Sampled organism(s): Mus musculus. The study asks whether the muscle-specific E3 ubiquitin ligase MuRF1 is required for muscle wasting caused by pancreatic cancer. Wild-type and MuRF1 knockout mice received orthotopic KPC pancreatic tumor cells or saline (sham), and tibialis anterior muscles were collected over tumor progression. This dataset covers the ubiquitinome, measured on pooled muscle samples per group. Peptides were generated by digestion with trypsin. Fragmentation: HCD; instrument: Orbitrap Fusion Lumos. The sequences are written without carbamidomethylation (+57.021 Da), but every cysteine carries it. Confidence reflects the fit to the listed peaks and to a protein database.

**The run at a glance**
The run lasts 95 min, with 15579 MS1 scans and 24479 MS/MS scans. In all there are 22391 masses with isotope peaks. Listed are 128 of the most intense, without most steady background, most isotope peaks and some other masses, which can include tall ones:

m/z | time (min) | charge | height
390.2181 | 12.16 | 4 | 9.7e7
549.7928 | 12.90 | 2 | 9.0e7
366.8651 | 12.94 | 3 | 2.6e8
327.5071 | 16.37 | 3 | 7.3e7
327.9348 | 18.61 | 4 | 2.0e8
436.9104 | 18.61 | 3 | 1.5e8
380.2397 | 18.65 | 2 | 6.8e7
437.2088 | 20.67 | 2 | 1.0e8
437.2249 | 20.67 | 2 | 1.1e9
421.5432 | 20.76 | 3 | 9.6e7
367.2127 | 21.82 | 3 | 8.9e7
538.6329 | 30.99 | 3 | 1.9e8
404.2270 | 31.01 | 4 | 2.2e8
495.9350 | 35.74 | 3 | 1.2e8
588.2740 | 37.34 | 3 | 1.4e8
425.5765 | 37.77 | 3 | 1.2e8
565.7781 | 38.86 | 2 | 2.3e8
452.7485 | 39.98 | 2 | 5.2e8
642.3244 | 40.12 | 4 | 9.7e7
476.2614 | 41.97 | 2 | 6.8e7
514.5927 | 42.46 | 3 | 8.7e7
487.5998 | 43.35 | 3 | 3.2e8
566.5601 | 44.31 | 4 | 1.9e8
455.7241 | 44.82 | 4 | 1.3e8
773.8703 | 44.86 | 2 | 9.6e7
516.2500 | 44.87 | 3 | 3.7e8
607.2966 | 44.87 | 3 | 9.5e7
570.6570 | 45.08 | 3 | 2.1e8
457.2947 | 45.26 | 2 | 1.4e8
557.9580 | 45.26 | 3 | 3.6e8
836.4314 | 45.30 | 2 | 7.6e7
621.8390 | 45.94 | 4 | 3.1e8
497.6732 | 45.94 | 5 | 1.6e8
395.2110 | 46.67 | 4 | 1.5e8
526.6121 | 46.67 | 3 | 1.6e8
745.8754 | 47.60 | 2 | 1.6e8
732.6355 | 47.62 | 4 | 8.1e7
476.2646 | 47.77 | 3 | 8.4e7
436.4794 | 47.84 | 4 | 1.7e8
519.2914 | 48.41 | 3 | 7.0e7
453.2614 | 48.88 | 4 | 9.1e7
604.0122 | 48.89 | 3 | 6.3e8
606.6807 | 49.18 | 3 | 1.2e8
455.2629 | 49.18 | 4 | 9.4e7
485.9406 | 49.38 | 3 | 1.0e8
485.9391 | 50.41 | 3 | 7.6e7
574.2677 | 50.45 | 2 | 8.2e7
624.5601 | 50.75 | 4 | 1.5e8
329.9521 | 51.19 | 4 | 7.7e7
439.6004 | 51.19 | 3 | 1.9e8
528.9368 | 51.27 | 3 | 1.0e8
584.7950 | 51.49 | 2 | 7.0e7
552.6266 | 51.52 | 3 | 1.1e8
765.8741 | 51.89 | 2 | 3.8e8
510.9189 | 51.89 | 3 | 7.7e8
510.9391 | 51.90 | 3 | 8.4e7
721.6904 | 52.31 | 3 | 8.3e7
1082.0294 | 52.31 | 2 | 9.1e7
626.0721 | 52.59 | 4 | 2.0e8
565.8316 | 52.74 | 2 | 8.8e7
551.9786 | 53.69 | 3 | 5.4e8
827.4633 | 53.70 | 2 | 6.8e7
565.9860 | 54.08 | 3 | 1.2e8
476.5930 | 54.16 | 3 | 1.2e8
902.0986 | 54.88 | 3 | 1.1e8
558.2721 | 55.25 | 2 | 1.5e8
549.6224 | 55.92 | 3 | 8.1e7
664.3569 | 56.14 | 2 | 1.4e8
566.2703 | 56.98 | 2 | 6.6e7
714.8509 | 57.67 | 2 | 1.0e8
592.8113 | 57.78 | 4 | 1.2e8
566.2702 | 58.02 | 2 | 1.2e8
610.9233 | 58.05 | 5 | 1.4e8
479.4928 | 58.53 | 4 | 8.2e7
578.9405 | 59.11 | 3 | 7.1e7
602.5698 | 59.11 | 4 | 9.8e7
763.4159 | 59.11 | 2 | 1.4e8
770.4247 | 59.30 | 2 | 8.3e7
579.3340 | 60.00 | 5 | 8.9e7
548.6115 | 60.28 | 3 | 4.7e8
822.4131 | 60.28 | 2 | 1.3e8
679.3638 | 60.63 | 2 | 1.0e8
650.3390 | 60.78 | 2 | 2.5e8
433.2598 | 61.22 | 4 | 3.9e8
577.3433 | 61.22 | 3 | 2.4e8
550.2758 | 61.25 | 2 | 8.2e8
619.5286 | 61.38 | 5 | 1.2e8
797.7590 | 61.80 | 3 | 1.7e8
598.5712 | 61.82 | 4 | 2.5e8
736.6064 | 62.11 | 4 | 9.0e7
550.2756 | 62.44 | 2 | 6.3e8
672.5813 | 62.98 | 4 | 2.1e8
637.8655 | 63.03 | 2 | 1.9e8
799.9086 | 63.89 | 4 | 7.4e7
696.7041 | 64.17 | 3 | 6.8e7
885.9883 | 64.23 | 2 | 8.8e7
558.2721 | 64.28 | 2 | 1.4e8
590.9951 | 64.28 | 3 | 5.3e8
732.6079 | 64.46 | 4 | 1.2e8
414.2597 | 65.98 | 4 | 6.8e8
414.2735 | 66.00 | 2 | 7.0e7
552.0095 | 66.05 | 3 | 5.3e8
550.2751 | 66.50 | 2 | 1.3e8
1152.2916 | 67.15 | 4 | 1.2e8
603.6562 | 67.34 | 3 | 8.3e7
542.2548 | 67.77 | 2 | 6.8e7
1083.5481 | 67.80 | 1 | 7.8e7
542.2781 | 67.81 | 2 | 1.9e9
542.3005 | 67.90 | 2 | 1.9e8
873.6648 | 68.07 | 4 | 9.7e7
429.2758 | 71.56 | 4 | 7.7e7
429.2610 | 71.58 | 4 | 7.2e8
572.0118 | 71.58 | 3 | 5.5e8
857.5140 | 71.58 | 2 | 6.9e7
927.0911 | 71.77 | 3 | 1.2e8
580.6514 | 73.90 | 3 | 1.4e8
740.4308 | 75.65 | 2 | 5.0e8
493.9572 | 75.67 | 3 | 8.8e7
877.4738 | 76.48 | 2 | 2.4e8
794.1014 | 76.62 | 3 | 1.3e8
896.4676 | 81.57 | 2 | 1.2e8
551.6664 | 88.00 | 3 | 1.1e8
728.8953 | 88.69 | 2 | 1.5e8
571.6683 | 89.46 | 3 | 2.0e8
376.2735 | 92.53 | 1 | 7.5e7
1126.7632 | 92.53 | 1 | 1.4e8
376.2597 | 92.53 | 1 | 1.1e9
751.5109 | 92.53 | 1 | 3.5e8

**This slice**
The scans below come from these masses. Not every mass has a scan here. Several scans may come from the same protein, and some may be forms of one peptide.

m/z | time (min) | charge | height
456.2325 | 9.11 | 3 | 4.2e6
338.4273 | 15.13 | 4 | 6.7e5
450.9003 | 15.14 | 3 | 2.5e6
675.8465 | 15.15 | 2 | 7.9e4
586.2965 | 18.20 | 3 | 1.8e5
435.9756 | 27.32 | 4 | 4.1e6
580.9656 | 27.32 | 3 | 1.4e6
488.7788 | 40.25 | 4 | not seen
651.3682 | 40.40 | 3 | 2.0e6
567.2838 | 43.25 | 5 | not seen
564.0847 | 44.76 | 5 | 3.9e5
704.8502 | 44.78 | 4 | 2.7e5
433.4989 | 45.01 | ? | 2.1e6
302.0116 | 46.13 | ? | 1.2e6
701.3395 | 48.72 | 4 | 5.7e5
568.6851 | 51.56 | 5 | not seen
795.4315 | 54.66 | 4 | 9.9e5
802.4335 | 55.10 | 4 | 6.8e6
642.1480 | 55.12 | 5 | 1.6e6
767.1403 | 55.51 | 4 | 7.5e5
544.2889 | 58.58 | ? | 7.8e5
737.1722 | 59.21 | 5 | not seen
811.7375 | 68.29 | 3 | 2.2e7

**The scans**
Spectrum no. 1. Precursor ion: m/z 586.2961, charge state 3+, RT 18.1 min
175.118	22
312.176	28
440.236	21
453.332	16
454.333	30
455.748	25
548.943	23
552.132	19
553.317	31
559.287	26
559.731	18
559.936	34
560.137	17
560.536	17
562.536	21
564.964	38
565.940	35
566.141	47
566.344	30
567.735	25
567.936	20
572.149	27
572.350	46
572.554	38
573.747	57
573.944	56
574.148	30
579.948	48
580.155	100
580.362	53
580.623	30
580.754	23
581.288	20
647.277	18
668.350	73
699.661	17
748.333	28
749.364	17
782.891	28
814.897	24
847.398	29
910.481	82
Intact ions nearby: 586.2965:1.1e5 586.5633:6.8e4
Annotated peaks:
  175.118 y1 +R
  312.176 y2 +H
  440.236 y3 +Q
  553.317 y4 +L
  668.350 y5 +D
  910.481 y6 +K(gg)
  455.748 y6++
  814.897 y12++
  647.277 b5
  748.333 b6 +T
  847.398 b7 +V
  749.364 y11-NH3++
  782.891 b12-H2O++
  564.964 p-CH4SO+++
  580.623 p-NH3+++
Assignment: KNM(ox)EQTVK(gg)DLQHR [very high]
From: Myosin-4 (Myh4, Q5SX39) (or a close relative)

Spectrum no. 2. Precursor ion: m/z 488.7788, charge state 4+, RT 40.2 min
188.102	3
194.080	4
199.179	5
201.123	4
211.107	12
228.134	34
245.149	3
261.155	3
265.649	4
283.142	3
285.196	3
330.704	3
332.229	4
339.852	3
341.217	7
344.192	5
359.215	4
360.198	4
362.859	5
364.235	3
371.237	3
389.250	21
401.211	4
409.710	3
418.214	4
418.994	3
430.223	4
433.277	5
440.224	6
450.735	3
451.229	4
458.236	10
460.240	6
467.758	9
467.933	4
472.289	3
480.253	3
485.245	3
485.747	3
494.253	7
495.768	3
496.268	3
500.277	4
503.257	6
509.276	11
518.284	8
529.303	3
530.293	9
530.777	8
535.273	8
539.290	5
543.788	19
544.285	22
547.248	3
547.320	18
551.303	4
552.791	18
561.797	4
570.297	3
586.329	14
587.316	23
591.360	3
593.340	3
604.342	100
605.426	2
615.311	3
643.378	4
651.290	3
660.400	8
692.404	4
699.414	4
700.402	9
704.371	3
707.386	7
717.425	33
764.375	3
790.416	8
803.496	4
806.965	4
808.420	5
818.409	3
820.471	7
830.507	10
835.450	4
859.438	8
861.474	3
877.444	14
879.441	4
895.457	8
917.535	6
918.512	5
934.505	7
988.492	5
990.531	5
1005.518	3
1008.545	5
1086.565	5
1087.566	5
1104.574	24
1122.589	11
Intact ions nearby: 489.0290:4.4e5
Annotated peaks:
  389.250 y2 +K(gg)K
  604.342 y4 +NT
  717.425 y5 +I
  359.215 y5++
  830.507 y6 +L
  917.535 y7 +S
  228.134 b2 +VQ
  341.217 b3 +L
  591.360 b5 +LH
  692.404 b6 +T
  820.471 b7 +Q
  934.505 b8 +N
  467.758 b8++
  518.284 b9++ +T
  1122.589 b10 +S
  561.797 b10++
  371.237 y2-H2O
  472.289 y3-H2O
  586.329 y4-H2O
  587.316 y4-NH3
  699.414 y5-H2O
  700.402 y5-NH3
  918.512 y15-NH3++
  211.107 b2-NH3
  509.276 b9-H2O++
  1104.574 b10-H2O
  552.791 b10-H2O++
  201.123 SL internal
  344.192 TK(gg) internal
  364.235 LLH internal
  440.224 NTK(gg)-H2O internal
  458.236 NTK(gg) internal
  480.253 LHTQ internal
Assignment: VQLLHTQNTSLINTK(gg)K [very high]
From: Myosin-4 (Myh4, Q5SX39) (or a close relative)

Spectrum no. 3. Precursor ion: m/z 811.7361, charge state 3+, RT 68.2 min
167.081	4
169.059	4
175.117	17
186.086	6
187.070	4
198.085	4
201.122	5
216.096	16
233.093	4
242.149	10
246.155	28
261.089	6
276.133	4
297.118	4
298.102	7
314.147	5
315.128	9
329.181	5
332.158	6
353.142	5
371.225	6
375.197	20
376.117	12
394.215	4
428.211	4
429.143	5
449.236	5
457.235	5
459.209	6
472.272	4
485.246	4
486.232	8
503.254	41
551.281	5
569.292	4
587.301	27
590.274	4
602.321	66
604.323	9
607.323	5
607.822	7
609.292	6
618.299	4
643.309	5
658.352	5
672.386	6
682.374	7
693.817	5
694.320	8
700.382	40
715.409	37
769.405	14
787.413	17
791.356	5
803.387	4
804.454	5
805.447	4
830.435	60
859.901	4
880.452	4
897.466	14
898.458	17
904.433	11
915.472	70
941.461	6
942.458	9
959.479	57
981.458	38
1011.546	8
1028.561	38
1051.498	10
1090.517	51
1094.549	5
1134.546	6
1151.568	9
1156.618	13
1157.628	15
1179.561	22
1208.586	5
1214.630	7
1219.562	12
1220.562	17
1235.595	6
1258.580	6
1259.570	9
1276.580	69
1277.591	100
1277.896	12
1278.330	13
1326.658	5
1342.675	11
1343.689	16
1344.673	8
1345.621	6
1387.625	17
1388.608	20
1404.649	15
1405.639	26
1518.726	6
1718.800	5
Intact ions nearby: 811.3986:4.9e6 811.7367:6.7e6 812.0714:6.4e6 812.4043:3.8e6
Annotated peaks:
  175.117 y1 +R
  246.155 y2 +A
  375.197 y3 +E
  503.254 y4 +Q
  602.321 y5 +V
  715.409 y6 +I
  830.435 y7 +D
  959.479 y8 +E
  1090.517 y9 +M
  1219.562 y10 +E
  1276.580 y11 +G
  1404.649 y12 +Q
  371.225 b3 +KLE
  472.272 b4 +T
  587.301 b5 +D
  700.382 b6 +I
  787.413 b7 +S
  394.215 b7++
  915.472 b8 +Q
  1028.561 b9 +I
  1156.618 b10 +Q
  607.323 b11++ +G
  1342.675 b12 +E
  485.246 y4-H2O
  486.232 y4-NH3
  941.461 y8-H2O
  942.458 y8-NH3
  1258.580 y11-H2O
  1259.570 y11-NH3
  1387.625 y12-NH3
  693.817 y12-H2O++
  694.320 y12-NH3++
  569.292 b5-H2O
  682.374 b6-H2O
  769.405 b7-H2O
  897.466 b8-H2O
  898.458 b8-NH3
  449.236 b8-H2O++
  1011.546 b9-NH3
  672.386 a6
  169.059 GE-H2O internal
  186.086 QG internal
  187.070 GE internal
  198.085 SQ-H2O internal
  201.122 IS internal
  216.096 SQ internal
  233.093 EM-CO internal
  242.149 QI internal
  261.089 EM internal
  297.118 QGE-H2O internal
  315.128 QGE internal
  329.181 ISQ internal
  376.117 MED internal
  428.211 IQGE internal
  459.209 LETD internal
  607.822 b11++ isotope
  1157.628 b10 isotope
  1220.562 y10 isotope
  1277.591 y11 isotope
  1343.689 b12 isotope
Assignment: KLETDISQIQGEMEDIVQEAR with an M+1 precursor [high]
From: Myosin-4 (Myh4, Q5SX39) (or a close relative)

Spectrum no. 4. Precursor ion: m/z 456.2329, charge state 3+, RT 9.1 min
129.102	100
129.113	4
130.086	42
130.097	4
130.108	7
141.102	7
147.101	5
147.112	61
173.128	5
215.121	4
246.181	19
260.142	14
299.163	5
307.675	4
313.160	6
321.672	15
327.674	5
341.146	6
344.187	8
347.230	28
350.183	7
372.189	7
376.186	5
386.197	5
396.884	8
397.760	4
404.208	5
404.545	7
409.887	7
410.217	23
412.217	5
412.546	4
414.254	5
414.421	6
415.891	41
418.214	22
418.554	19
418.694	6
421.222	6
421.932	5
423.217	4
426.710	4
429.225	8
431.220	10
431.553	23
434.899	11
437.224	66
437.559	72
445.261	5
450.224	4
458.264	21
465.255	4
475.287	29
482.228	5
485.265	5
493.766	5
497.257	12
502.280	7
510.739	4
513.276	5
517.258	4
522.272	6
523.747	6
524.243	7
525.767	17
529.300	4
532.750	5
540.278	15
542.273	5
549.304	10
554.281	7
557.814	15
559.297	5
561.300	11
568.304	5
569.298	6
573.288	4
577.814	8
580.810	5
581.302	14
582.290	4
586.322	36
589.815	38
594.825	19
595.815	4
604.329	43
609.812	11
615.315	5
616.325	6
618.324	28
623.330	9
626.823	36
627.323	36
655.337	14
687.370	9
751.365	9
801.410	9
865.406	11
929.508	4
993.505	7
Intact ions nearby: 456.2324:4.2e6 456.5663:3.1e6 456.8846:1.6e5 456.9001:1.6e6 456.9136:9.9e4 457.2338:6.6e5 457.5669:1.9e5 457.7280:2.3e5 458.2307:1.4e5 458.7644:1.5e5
Annotated peaks:
  147.112 y1 +K
  246.181 y2 +V
  347.230 y3 +T
  475.287 y4 +Q
  604.329 y5 +E
  751.365 y6 +M(ox)
  376.186 y6++
  865.406 y7 +N
  554.281 y8++ +K(gg)
  618.324 y9++ +K
  260.142 b2 +MK
  502.280 b3 +K(gg)
  616.325 b4 +N
  129.102 y1-H2O
  130.086 y1-NH3
  458.264 y4-NH3
  586.322 y5-H2O
  687.370 y6-CH4SO
  344.187 y6-CH4SO++
  801.410 y7-CH4SO
  609.812 y9-NH3++
  434.899 p-CH4SO+++
  450.224 p-H2O+++
Assignment: MKK(gg)NM(ox)EQTVK [low]; else MK(gg)KNM(ox)EQTVK [low]
From: Myosin-4 (Myh4, Q5SX39) (or a close relative)

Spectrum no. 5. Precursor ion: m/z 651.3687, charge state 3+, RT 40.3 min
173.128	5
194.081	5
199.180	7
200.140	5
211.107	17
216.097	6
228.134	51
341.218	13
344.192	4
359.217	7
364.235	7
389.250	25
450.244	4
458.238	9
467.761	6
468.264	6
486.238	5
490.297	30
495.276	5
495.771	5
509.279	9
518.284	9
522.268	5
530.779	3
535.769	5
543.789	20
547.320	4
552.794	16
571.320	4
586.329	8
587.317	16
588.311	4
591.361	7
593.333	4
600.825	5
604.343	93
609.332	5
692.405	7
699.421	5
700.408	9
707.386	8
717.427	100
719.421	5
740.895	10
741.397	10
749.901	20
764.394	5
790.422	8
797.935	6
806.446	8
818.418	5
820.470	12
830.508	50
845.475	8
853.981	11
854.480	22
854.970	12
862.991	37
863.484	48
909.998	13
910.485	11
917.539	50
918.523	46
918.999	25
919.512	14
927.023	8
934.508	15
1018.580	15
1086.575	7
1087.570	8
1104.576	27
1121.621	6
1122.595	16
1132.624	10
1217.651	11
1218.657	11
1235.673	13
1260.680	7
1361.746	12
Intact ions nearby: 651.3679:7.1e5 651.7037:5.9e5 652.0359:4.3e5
Same neutral mass as scan 2, at another charge and at about the same time. The peaks in common include scan 2's b9++, b10, y2, y4, y5, y5++, y6 and y7.
Annotated peaks:
  389.250 y2 +K(gg)K
  490.297 y3 +T
  604.343 y4 +N
  717.427 y5 +I
  359.217 y5++
  830.508 y6 +L
  917.539 y7 +S
  1018.580 y8 +T
  1132.624 y9 +N
  1260.680 y10 +Q
  1361.746 y11 +T
  749.901 y12++ +H
  806.446 y13++ +L
  862.991 y14++ +L
  927.023 y15++ +Q
  228.134 b2 +VQ
  341.218 b3 +L
  591.361 b5 +LH
  692.405 b6 +T
  820.470 b7 +Q
  934.508 b8 +N
  467.761 b8++
  518.284 b9++ +T
  1122.595 b10 +S
  1235.673 b11 +L
  586.329 y4-H2O
  587.317 y4-NH3
  699.421 y5-H2O
  700.408 y5-NH3
  740.895 y12-H2O++
  741.397 y12-NH3++
  797.935 y13-NH3++
  853.981 y14-H2O++
  854.480 y14-NH3++
  211.107 b2-NH3
  509.279 b9-H2O++
  1104.576 b10-H2O
  552.794 b10-H2O++
  1217.651 b11-H2O
  1218.657 b11-NH3
  609.332 b11-H2O++
  200.140 a2
  216.097 NT internal
  344.192 TK(gg) internal
  364.235 LLH internal
  458.238 NTK(gg) internal
  571.320 INTK(gg) internal
  468.264 b8++ isotope
Assignment: VQLLHTQNTSLINTK(gg)K [high]; else VQLLHTQNTSLINTKK(gg) [very low]
From: Myosin-4 (Myh4, Q5SX39) (or a close relative)

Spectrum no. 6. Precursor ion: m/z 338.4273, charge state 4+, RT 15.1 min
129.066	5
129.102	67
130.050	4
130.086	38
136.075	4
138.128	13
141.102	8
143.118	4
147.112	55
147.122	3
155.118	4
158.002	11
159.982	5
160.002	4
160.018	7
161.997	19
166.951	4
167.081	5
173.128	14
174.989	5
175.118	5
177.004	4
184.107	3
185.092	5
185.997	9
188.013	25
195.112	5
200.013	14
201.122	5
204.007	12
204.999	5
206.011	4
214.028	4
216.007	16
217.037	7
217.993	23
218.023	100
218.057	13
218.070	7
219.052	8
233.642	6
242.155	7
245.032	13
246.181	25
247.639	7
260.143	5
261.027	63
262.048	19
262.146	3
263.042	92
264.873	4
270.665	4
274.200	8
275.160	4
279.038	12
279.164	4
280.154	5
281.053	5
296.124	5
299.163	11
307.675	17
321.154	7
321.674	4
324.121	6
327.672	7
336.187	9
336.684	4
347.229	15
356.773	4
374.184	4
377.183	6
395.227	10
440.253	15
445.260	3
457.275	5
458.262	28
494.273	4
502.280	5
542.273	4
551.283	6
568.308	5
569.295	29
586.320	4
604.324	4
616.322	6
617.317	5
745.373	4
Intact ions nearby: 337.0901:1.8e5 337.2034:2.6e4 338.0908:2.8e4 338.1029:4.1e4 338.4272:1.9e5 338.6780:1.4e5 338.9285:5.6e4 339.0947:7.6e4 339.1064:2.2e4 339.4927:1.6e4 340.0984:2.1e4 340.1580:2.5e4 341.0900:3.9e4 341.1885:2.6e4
Annotated peaks:
  147.112 y1 +K
  246.181 y2 +V
  347.229 y3 +T
  604.324 y5 +EQ
  260.143 b2 +MK
  502.280 b3 +K(gg)
  616.322 b4 +N
  374.184 b5++ +M
  129.102 y1-H2O
  130.086 y1-NH3
  457.275 y4-H2O
  458.262 y4-NH3
  586.320 y5-H2O
Assignment: MKK(gg)NMEQTVK [high]; else MK(gg)KNMEQTVK [very low]
From: Myosin-4 (Myh4, Q5SX39) (or a close relative)

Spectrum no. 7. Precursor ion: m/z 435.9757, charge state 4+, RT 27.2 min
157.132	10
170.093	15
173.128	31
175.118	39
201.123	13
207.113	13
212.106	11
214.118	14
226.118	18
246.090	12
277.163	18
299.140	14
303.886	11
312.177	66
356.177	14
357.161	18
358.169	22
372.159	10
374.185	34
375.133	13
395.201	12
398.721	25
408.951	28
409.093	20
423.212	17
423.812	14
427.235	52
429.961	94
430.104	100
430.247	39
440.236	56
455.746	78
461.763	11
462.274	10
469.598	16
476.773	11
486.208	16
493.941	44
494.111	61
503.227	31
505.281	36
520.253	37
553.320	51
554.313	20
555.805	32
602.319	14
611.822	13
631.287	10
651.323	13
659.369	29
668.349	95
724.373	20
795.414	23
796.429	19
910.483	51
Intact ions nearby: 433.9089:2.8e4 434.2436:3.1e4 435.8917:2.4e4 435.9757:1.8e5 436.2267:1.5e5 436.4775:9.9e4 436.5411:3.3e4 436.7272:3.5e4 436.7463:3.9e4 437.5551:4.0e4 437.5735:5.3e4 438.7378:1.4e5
Compared with scan 1, this peptide measures about 15.99 Da lighter. Shared peaks include scan 1's y1, y2, y3, y4, y5, y6 and y6++. Moved by the same mass: scan 1's b5 to 631.287.
Annotated peaks:
  175.118 y1 +R
  312.177 y2 +H
  440.236 y3 +Q
  553.320 y4 +L
  277.163 y4++
  668.349 y5 +D
  910.483 y6 +K(gg)
  455.746 y6++
  505.281 y7++ +V
  555.805 y8++ +T
  374.185 b3 +KNM
  503.227 b4 +E
  631.287 b5 +Q
  651.323 b10++
  423.212 y3-NH3
  212.106 y3-NH3++
  226.118 b2-NH3
  356.177 b3-H2O
  357.161 b3-NH3
  486.208 b4-NH3
  173.128 TV-CO internal
  201.123 TV internal
  246.090 NM internal
  358.169 K(gg)D internal
  375.133 NME internal
Assignment: KNMEQTVK(gg)DLQHR [very high]
From: Myosin-4 (Myh4, Q5SX39) (or a close relative)

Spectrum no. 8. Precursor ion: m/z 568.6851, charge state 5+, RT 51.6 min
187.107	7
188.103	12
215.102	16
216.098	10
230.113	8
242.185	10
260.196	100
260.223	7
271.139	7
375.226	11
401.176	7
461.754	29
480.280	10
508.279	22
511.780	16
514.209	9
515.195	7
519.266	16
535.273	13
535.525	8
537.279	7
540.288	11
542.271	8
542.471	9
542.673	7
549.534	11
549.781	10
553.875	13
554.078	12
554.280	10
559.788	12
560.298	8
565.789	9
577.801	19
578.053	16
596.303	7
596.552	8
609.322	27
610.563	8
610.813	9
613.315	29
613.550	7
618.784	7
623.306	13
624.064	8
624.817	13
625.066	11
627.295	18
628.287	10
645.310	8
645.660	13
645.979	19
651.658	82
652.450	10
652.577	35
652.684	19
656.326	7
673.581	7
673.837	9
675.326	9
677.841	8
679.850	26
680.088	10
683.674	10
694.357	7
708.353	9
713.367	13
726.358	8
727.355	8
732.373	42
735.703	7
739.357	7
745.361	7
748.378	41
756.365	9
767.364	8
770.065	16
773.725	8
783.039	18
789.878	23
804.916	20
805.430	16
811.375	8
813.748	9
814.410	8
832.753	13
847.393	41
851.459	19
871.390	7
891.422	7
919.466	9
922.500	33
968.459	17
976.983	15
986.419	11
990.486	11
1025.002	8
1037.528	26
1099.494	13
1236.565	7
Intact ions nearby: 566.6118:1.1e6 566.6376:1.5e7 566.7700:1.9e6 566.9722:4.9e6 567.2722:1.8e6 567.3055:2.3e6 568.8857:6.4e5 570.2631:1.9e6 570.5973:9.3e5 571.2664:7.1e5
Annotated peaks:
  260.196 y2 +LK
  375.226 y3 +D
  675.326 y6 +GQD
  508.279 y9++ +ALR
  565.789 y10++ +D
  623.306 y11++ +D
  679.850 y12++ +L
  748.378 y13++ +H
  804.916 y14++ +L
  919.466 y16++ +TQ
  613.315 y16+++
  976.983 y17++ +D
  651.658 y17+++
  732.373 y18+++ +K(gg)
  770.065 y19+++ +L
  813.748 y20+++ +M
  832.753 y21+++ +G
  216.098 b2 +NT
  401.176 b4 +QG
  645.310 b6 +ML
  242.185 y2-H2O
  814.410 y7-NH3
  968.459 y17-NH3++
  514.209 b5-H2O
  515.195 b5-NH3
  627.295 b6-H2O
  188.103 a2
Assignment: NTQGMLK(gg)DTQLHLDDALRGQDDLK [very high]
From: Myosin-4 (Myh4, Q5SX39)

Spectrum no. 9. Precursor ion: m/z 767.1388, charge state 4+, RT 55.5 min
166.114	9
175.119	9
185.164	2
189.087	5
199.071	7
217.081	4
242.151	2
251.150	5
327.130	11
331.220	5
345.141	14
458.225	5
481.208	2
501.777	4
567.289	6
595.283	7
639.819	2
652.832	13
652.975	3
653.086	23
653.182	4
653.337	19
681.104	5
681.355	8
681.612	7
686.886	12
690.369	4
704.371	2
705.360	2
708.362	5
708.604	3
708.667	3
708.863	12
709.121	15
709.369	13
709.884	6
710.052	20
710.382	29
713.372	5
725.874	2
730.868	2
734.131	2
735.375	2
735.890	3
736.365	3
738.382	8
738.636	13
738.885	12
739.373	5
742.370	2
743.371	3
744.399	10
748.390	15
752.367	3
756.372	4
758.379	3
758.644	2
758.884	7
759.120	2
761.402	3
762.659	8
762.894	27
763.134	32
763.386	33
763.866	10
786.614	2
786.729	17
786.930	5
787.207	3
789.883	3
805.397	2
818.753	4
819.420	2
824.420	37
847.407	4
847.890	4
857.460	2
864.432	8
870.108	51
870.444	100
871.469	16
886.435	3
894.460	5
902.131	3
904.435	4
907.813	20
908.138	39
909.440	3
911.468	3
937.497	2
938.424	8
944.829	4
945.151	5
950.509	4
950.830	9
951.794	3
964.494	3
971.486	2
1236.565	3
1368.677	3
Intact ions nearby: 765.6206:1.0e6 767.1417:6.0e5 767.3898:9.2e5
Annotated peaks:
  175.119 y1 +R
  331.220 y2 +R
  166.114 y2++
  690.369 y5 +MVE
  761.402 y6 +A
  501.777 y8++ +QL
  686.886 y11++ +LKE
  744.399 y12++ +D
  894.460 y15++ +GQD
  710.052 y18+++ +ALR
  748.390 y19+++ +D
  786.729 y20+++ +D
  824.420 y21+++ +L
  870.108 y22+++ +H
  907.813 y23+++ +L
  681.104 y23++++
  950.509 y24+++ +Q
  738.382 y25++++ +T
  217.081 b2 +DT
  345.141 b3 +Q
  458.225 b4 +L
  595.283 b5 +H
  708.362 b6 +L
  938.424 b8 +DD
  639.819 b11++ +ALR
  789.883 b14++ +GQD
  847.407 b15++ +D
  964.494 b25+++
  857.460 y7-NH3
  735.890 y12-NH3++
  199.071 b2-H2O
  327.130 b3-H2O
  805.397 b7-H2O
  189.087 a2
  567.289 a5
  762.894 p-NH3++++
  681.355 y23++++ isotope
  681.612 y23++++ 2nd isotope
  710.382 y18+++ isotope
  738.636 y25++++ isotope
  738.885 y25++++ 2nd isotope
  870.444 y22+++ isotope
Assignment: DTQLHLDDALRGQDDLKEQLAMVERR [very high]
From: Myosin-4 (Myh4, Q5SX39)

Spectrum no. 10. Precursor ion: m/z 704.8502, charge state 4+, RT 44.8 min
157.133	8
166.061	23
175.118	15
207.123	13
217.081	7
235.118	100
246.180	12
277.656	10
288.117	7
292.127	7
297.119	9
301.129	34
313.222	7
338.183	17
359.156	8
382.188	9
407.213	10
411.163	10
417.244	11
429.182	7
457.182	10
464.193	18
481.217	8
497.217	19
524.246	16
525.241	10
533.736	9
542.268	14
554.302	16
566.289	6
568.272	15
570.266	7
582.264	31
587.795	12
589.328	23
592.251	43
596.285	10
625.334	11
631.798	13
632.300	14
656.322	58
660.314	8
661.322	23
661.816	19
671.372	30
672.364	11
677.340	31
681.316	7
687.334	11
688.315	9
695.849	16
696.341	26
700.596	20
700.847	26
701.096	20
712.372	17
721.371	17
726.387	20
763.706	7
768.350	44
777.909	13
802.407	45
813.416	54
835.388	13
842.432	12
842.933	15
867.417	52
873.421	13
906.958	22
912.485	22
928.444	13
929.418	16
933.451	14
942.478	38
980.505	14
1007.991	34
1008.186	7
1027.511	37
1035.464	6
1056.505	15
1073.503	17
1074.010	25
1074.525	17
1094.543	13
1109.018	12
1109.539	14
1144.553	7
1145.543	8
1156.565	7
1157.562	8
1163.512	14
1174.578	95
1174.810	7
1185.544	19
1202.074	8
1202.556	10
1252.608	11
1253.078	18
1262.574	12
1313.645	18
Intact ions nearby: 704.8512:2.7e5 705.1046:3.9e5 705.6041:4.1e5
Annotated peaks:
  175.118 y1 +R
  417.244 y3 +LE
  554.302 y4 +H
  277.656 y4++
  625.334 y5 +A
  712.372 y6 +S
  813.416 y7 +T
  407.213 y7++
  928.444 y8 +D
  1056.505 y9 +Q
  1185.544 y10 +E
  1313.645 y11 +K
  721.371 y12++ +K
  777.909 y13++ +L
  842.432 y14++ +E
  906.958 y15++ +E
  942.478 y16++ +A
  1007.991 y17++ +M
  1073.503 y18++ +M
  1109.018 y19++ +A
  1144.553 y20++ +A
  1202.074 y21++ +D
  835.388 y22+++ +T
  313.222 b3 +KAI
  671.372 b7
  802.407 b8 +M
  933.451 b9 +M
  1262.574 b12 +AEE
  631.798 b12++
  700.596 p-NH3++++
  288.117 TDA internal
  359.156 TDAA internal
  632.300 b12++ isotope
  700.847 p-NH3++++ isotope
  701.096 p-NH3++++ 2nd isotope
  842.933 y14++ isotope
  1074.010 y18++ isotope
Assignment: KAITDAAMMAEELKKEQDTSAHLER [very high]
From: Myosin-4 (Myh4, Q5SX39) (or a close relative)

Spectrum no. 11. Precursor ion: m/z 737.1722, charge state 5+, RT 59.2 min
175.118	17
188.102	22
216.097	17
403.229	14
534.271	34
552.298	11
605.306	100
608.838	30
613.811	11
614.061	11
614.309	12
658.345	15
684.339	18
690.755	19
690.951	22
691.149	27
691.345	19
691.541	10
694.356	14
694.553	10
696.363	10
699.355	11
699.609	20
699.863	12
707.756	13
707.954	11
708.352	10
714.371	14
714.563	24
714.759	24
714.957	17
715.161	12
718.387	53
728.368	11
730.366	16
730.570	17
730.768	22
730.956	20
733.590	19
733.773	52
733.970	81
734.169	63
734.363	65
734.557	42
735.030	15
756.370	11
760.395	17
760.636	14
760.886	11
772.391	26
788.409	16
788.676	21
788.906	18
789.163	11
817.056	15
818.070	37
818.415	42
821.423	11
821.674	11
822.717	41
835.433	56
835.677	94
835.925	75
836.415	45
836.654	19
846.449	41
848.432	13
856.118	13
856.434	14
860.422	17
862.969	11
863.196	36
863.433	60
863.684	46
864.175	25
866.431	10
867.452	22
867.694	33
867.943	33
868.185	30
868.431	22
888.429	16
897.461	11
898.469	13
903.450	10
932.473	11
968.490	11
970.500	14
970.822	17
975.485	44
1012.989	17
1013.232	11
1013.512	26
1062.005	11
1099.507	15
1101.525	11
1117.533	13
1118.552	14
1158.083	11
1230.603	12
Annotated peaks:
  175.118 y1 +R
  403.229 y3 +VE
  534.271 y4 +M
  605.306 y5 +A
  718.387 y6 +L
  846.449 y7 +Q
  975.485 y8 +E
  552.298 y9++ +K
  608.838 y10++ +L
  696.363 y18+++
  1101.525 y19++ +D
  1158.083 y20++ +L
  772.391 y20+++
  818.070 y21+++ +H
  898.469 y23+++ +QL
  970.500 y25+++ +DT
  216.097 b2 +NT
  888.429 b8
  1117.533 b10 +TQ
  1230.603 b11 +L
  684.339 b12++ +H
  1118.552 b20++
  822.717 b22+++ +DD
  860.422 b23+++ +L
  756.370 b7-NH3
  1099.507 b10-H2O
  188.102 a2
  733.773 p-NH3^5
  733.970 p-NH3^5 isotope
  734.169 p-NH3^5 2nd isotope
  734.363 p-NH3^5 3rd isotope
Assignment: NTQGMLKDTQLHLDDALRGQDDLKEQLAMVER [very high]
From: Myosin-4 (Myh4, Q5SX39)

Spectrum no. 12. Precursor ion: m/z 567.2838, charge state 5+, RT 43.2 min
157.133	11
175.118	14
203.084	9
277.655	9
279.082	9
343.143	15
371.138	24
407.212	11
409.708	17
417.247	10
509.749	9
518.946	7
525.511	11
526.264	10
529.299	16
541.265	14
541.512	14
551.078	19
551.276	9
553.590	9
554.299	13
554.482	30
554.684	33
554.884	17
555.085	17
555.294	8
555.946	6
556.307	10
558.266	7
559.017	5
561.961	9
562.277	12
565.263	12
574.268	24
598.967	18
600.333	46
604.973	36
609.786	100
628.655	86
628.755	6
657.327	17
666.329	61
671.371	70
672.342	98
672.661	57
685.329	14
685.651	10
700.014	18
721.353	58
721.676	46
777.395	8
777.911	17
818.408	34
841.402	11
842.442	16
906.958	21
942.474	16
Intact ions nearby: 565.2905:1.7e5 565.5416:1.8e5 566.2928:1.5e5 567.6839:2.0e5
Relative to scan 10, this peptide measures about 16.01 Da heavier. The peaks in common include that scan's y3, y4, y4++, y7++, y13++, y14++, y15++ and y16++. Moved by the same mass: that scan's b8 to 818.408.
Annotated peaks:
  175.118 y1 +R
  417.247 y3 +LE
  554.299 y4 +H
  277.655 y4++
  407.212 y7++ +TSA
  657.327 y11++
  777.911 y13++ +LK
  518.946 y13+++
  842.442 y14++ +E
  561.961 y14+++
  906.958 y15++ +E
  604.973 y15+++
  942.474 y16++ +A
  628.655 y16+++
  672.342 y17+++ +M
  721.353 y18+++ +M(ox)
  529.299 b5
  600.333 b6 +A
  671.371 b7 +A
  818.408 b8 +M(ox)
  409.708 b8++
  554.482 p-CH4SO^5
  203.084 MA internal
  279.082 M(ox)M internal
  554.684 p-CH4SO^5 isotope
  554.884 p-CH4SO^5 2nd isotope
  555.085 p-CH4SO^5 3rd isotope
Assignment: KAITDAAM(ox)MAEELKKEQDTSAHLER [high]
From: Myosin-4 (Myh4, Q5SX39) (or a close relative)

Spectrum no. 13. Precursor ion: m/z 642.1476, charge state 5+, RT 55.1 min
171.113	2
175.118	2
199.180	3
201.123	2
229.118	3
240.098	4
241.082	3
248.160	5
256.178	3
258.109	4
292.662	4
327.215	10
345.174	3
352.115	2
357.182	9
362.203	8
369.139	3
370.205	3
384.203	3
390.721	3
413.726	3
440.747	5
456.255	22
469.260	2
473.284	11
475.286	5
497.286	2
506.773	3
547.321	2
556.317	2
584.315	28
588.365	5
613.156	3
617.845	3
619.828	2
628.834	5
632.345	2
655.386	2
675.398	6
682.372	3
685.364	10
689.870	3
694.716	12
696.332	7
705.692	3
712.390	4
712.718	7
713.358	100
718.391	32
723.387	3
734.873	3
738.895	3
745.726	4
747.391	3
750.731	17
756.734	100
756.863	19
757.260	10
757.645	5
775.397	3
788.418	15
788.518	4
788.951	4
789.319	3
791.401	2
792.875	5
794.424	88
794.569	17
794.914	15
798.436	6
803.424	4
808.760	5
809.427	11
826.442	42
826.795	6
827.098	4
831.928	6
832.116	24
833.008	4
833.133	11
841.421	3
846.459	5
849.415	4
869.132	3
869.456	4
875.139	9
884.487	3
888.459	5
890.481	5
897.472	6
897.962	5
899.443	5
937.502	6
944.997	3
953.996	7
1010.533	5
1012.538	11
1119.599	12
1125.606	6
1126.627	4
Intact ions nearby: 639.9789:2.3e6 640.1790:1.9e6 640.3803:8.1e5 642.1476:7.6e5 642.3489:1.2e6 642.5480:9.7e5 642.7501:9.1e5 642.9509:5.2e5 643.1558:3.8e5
Annotated peaks:
  248.160 y2 +TK
  362.203 y3 +N
  475.286 y4 +I
  588.365 y5 +L
  675.398 y6 +S
  890.481 y8 +NT
  1119.599 y10 +TQ
  628.834 y11++ +H
  685.364 y12++ +L
  694.716 y18+++
  718.391 y19+++ +A
  756.734 y20+++ +D
  794.424 y21+++ +L
  832.116 y22+++ +L
  875.139 y23+++ +E
  256.178 b2 +RV
  327.215 b3 +A
  456.255 b4 +E
  584.315 b5 +Q
  292.662 b5++
  713.358 b6 +E
  357.182 b6++
  826.442 b7 +L
  413.726 b7++
  1125.606 b10 +LDA
  345.174 y3-NH3
  619.828 y11-H2O++
  696.332 b6-NH3
  809.427 b7-NH3
  556.317 a5
  171.113 VA internal
  201.123 SL internal
  229.118 LD internal
  240.098 EQ-H2O internal
  258.109 EQ internal
Assignment: RVAEQELLDASERVQLLHTQNTSLINTK [very high]
From: Myosin-4 (Myh4, Q5SX39)

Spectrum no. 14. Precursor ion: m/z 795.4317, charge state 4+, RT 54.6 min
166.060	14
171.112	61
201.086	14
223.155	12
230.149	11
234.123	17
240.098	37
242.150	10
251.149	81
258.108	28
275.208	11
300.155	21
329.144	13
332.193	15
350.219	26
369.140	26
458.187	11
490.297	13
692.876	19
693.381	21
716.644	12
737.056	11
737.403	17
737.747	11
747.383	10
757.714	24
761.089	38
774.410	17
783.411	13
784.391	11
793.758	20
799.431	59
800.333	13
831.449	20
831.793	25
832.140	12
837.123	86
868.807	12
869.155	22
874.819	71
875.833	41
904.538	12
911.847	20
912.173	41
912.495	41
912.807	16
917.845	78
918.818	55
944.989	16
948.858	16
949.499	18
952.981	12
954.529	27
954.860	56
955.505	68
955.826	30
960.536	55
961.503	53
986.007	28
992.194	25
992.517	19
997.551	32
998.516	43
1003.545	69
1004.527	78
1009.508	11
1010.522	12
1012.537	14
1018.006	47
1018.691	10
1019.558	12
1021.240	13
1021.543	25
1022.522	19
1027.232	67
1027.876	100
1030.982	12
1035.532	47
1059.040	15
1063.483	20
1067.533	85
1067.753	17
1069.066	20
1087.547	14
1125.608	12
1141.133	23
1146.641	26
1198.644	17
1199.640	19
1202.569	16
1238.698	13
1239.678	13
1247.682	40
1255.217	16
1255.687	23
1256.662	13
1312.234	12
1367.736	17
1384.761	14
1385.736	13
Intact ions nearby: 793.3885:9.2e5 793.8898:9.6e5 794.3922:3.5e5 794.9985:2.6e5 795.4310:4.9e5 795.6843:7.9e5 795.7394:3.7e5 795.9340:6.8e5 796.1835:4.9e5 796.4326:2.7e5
Annotated peaks:
  275.208 y2 +KK
  490.297 y4 +NT
  904.538 y8
  1146.641 y10 +QN
  1247.682 y11 +T
  1384.761 y12 +H
  692.876 y12++
  737.403 y19+++
  1141.133 y20++ +A
  761.089 y20+++
  1198.644 y21++ +D
  799.431 y21+++
  837.123 y22+++ +L
  874.819 y23+++ +L
  917.845 y24+++ +E
  960.536 y25+++ +Q
  1003.545 y26+++ +E
  1027.232 y27+++ +A
  171.112 b2 +VA
  300.155 b3 +E
  783.411 b7
  350.219 y6-NH3++
  1367.736 y12-NH3
  329.144 AEQ internal
  458.187 AEQE internal
  693.381 y12++ isotope
Assignment: VAEQELLDASERVQLLHTQNTSLINTKK [very high]
From: Myosin-4 (Myh4, Q5SX39)

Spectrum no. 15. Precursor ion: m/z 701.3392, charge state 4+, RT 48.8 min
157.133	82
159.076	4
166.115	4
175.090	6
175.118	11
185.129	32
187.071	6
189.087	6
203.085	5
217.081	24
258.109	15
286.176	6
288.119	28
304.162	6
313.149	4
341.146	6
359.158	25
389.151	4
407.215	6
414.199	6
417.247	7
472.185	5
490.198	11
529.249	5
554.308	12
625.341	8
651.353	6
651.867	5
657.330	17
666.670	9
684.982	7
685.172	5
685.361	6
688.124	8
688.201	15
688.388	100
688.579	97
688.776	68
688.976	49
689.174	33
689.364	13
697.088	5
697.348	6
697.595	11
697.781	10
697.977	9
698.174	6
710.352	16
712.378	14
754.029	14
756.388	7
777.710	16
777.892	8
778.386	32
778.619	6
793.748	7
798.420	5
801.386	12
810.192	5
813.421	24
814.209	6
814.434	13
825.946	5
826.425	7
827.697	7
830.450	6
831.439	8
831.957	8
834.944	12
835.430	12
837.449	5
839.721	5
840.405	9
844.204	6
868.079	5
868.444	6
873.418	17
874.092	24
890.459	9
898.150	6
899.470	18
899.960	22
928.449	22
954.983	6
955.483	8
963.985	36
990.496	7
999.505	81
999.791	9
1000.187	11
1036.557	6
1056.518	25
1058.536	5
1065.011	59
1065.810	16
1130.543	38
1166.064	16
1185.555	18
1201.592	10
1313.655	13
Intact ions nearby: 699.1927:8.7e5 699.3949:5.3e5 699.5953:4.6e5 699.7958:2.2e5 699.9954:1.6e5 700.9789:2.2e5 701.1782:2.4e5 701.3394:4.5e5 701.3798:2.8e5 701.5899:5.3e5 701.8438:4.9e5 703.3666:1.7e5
Compared with scan 10, this peptide measures about 14.04 Da lighter. Shared peaks include that scan's y5, y6, y7, y7++, y8, y9, y10 and y11.
Annotated peaks:
  175.118 y1 +R
  304.162 y2 +E
  417.247 y3 +L
  554.308 y4 +H
  625.341 y5 +A
  712.378 y6 +S
  813.421 y7 +T
  407.215 y7++
  928.449 y8 +D
  1056.518 y9 +Q
  1185.555 y10 +E
  1313.655 y11 +K
  657.330 y11++
  778.386 y12++ +K(gg)
  834.944 y13++ +L
  899.470 y14++ +E
  963.985 y15++ +E
  999.505 y16++ +A
  666.670 y16+++
  1065.011 y17++ +M
  710.352 y17+++
  1130.543 y18++ +M
  754.029 y18+++
  1166.064 y19++ +A
  777.710 y19+++
  1201.592 y20++ +A
  801.386 y20+++
  839.721 y21+++ +D
  873.418 y22+++ +T
  185.129 b2 +AI
  286.176 b3 +T
  825.946 y13-H2O++
  826.425 y13-NH3++
  890.459 y14-H2O++
  954.983 y15-H2O++
  955.483 y15-NH3++
  990.496 y16-H2O++
  157.133 a2
  697.088 p-NH3++++
  159.076 SA internal
  175.090 AM-CO internal
  187.071 DA internal
  189.087 TS internal
  203.085 AM internal
  217.081 TD internal
  258.109 EQ internal
  288.119 TDA internal
  359.158 TDAA internal
  389.151 DAAM internal
Assignment: AITDAAMMAEELK(gg)KEQDTSAHLER [very high]
From: Myosin-4 (Myh4, Q5SX39) (or a close relative)

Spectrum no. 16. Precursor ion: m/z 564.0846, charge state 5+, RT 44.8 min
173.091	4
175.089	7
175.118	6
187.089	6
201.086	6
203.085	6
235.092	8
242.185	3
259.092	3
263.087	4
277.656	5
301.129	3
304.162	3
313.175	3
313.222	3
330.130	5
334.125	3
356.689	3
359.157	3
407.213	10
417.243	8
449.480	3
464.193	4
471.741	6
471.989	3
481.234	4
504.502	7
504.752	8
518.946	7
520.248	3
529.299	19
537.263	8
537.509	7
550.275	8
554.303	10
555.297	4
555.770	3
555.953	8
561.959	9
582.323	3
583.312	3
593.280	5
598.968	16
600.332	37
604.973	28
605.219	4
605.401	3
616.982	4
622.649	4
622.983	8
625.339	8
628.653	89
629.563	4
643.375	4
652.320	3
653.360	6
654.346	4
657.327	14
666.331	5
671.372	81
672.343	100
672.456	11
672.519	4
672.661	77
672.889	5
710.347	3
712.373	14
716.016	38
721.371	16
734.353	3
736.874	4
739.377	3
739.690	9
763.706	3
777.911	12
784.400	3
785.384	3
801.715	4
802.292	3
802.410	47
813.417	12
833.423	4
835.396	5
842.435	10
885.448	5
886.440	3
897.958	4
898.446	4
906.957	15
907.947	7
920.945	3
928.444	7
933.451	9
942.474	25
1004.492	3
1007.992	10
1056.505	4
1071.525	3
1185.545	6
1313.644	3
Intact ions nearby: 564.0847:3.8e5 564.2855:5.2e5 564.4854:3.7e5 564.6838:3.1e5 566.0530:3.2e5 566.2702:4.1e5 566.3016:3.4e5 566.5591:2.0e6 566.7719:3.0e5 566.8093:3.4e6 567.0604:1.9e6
Same neutral mass as scan 10, in a different charge state and at about the same time. Recurring here: scan 10's y11, y12++, y13++, y14++, y15++, y16++, y17++ and y22+++.
Annotated peaks:
  175.118 y1 +R
  304.162 y2 +E
  417.243 y3 +L
  554.303 y4 +H
  277.656 y4++
  625.339 y5 +A
  313.175 y5++
  712.373 y6 +S
  356.689 y6++
  813.417 y7 +T
  407.213 y7++
  928.444 y8 +D
  1056.505 y9 +Q
  1185.545 y10 +E
  593.280 y10++
  1313.644 y11 +K
  657.327 y11++
  721.371 y12++ +K
  777.911 y13++ +L
  518.946 y13+++
  842.435 y14++ +E
  561.959 y14+++
  906.957 y15++ +E
  604.973 y15+++
  942.474 y16++ +A
  628.653 y16+++
  1007.992 y17++ +M
  716.016 y18+++ +M
  739.690 y19+++ +A
  801.715 y21+++ +DA
  835.396 y22+++ +T
  313.222 b3 +KAI
  529.299 b5 +TD
  600.332 b6 +A
  671.372 b7 +A
  802.410 b8 +M
  933.451 b9 +M
  1004.492 b10 +A
  520.248 y9-NH3++
  833.423 y14-H2O++
  897.958 y15-H2O++
  898.446 y15-NH3++
  582.323 b6-H2O
  583.312 b6-NH3
  653.360 b7-H2O
  654.346 b7-NH3
  784.400 b8-H2O
  785.384 b8-NH3
  643.375 a7
  173.091 AE-CO internal
  175.089 AM-CO internal
  201.086 AE internal
  203.085 AM internal
  235.092 MM-CO internal
  242.185 LK internal
  259.092 EE internal
  263.087 MM internal
  330.130 AEE internal
  334.125 AMM internal
  359.157 TDAA internal
Assignment: KAITDAAMMAEELKKEQDTSAHLER [very high]
From: Myosin-4 (Myh4, Q5SX39) (or a close relative)

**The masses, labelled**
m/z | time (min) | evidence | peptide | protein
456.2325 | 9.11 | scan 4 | MKK(gg)NM(ox)EQTVK (site uncertain) | Myh4 (or a close relative)
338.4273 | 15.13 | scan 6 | MKK(gg)NMEQTVK (site uncertain) | Myh4 (or a close relative)
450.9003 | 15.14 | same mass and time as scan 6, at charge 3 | MKK(gg)NMEQTVK (site uncertain) | Myh4 (or a close relative)
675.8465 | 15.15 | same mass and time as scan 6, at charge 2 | MKK(gg)NMEQTVK (site uncertain) | Myh4 (or a close relative)
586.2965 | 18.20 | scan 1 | KNM(ox)EQTVK(gg)DLQHR | Myh4 (or a close relative)
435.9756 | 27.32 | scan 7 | KNMEQTVK(gg)DLQHR | Myh4 (or a close relative)
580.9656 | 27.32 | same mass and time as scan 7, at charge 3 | KNMEQTVK(gg)DLQHR | Myh4 (or a close relative)
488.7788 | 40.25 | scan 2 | VQLLHTQNTSLINTK(gg)K | Myh4 (or a close relative)
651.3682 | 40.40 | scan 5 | VQLLHTQNTSLINTK(gg)K (site uncertain) | Myh4 (or a close relative)
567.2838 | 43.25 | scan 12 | KAITDAAM(ox)MAEELKKEQDTSAHLER | Myh4 (or a close relative)
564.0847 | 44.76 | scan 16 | KAITDAAMMAEELKKEQDTSAHLER | Myh4 (or a close relative)
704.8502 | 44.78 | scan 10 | KAITDAAMMAEELKKEQDTSAHLER | Myh4 (or a close relative)
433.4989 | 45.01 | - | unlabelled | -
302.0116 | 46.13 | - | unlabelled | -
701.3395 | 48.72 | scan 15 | AITDAAMMAEELK(gg)KEQDTSAHLER | Myh4 (or a close relative)
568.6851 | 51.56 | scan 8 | NTQGMLK(gg)DTQLHLDDALRGQDDLK | Myh4
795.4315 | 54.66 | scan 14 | VAEQELLDASERVQLLHTQNTSLINTKK | Myh4
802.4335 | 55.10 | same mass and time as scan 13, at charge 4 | RVAEQELLDASERVQLLHTQNTSLINTK | Myh4
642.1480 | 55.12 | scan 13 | RVAEQELLDASERVQLLHTQNTSLINTK | Myh4
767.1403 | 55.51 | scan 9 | DTQLHLDDALRGQDDLKEQLAMVERR | Myh4
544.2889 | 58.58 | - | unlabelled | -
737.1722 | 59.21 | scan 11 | NTQGMLKDTQLHLDDALRGQDDLKEQLAMVER | Myh4
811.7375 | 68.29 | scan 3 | KLETDISQIQGEMEDIVQEAR with an M+1 precursor | Myh4 (or a close relative)

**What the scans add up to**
- Scans 1, 2, 3, 4, 5, 6, 7, 8, 9, 10, 11, 12, 13, 14, 15 and 16: 11 peptides of Myosin-4 (Myh4, Q5SX39). These scans cover residues 1649-1681, 1704-1753 and 1761-1800 of its 1939 residues. 6 of the peptides could also come from a close relative.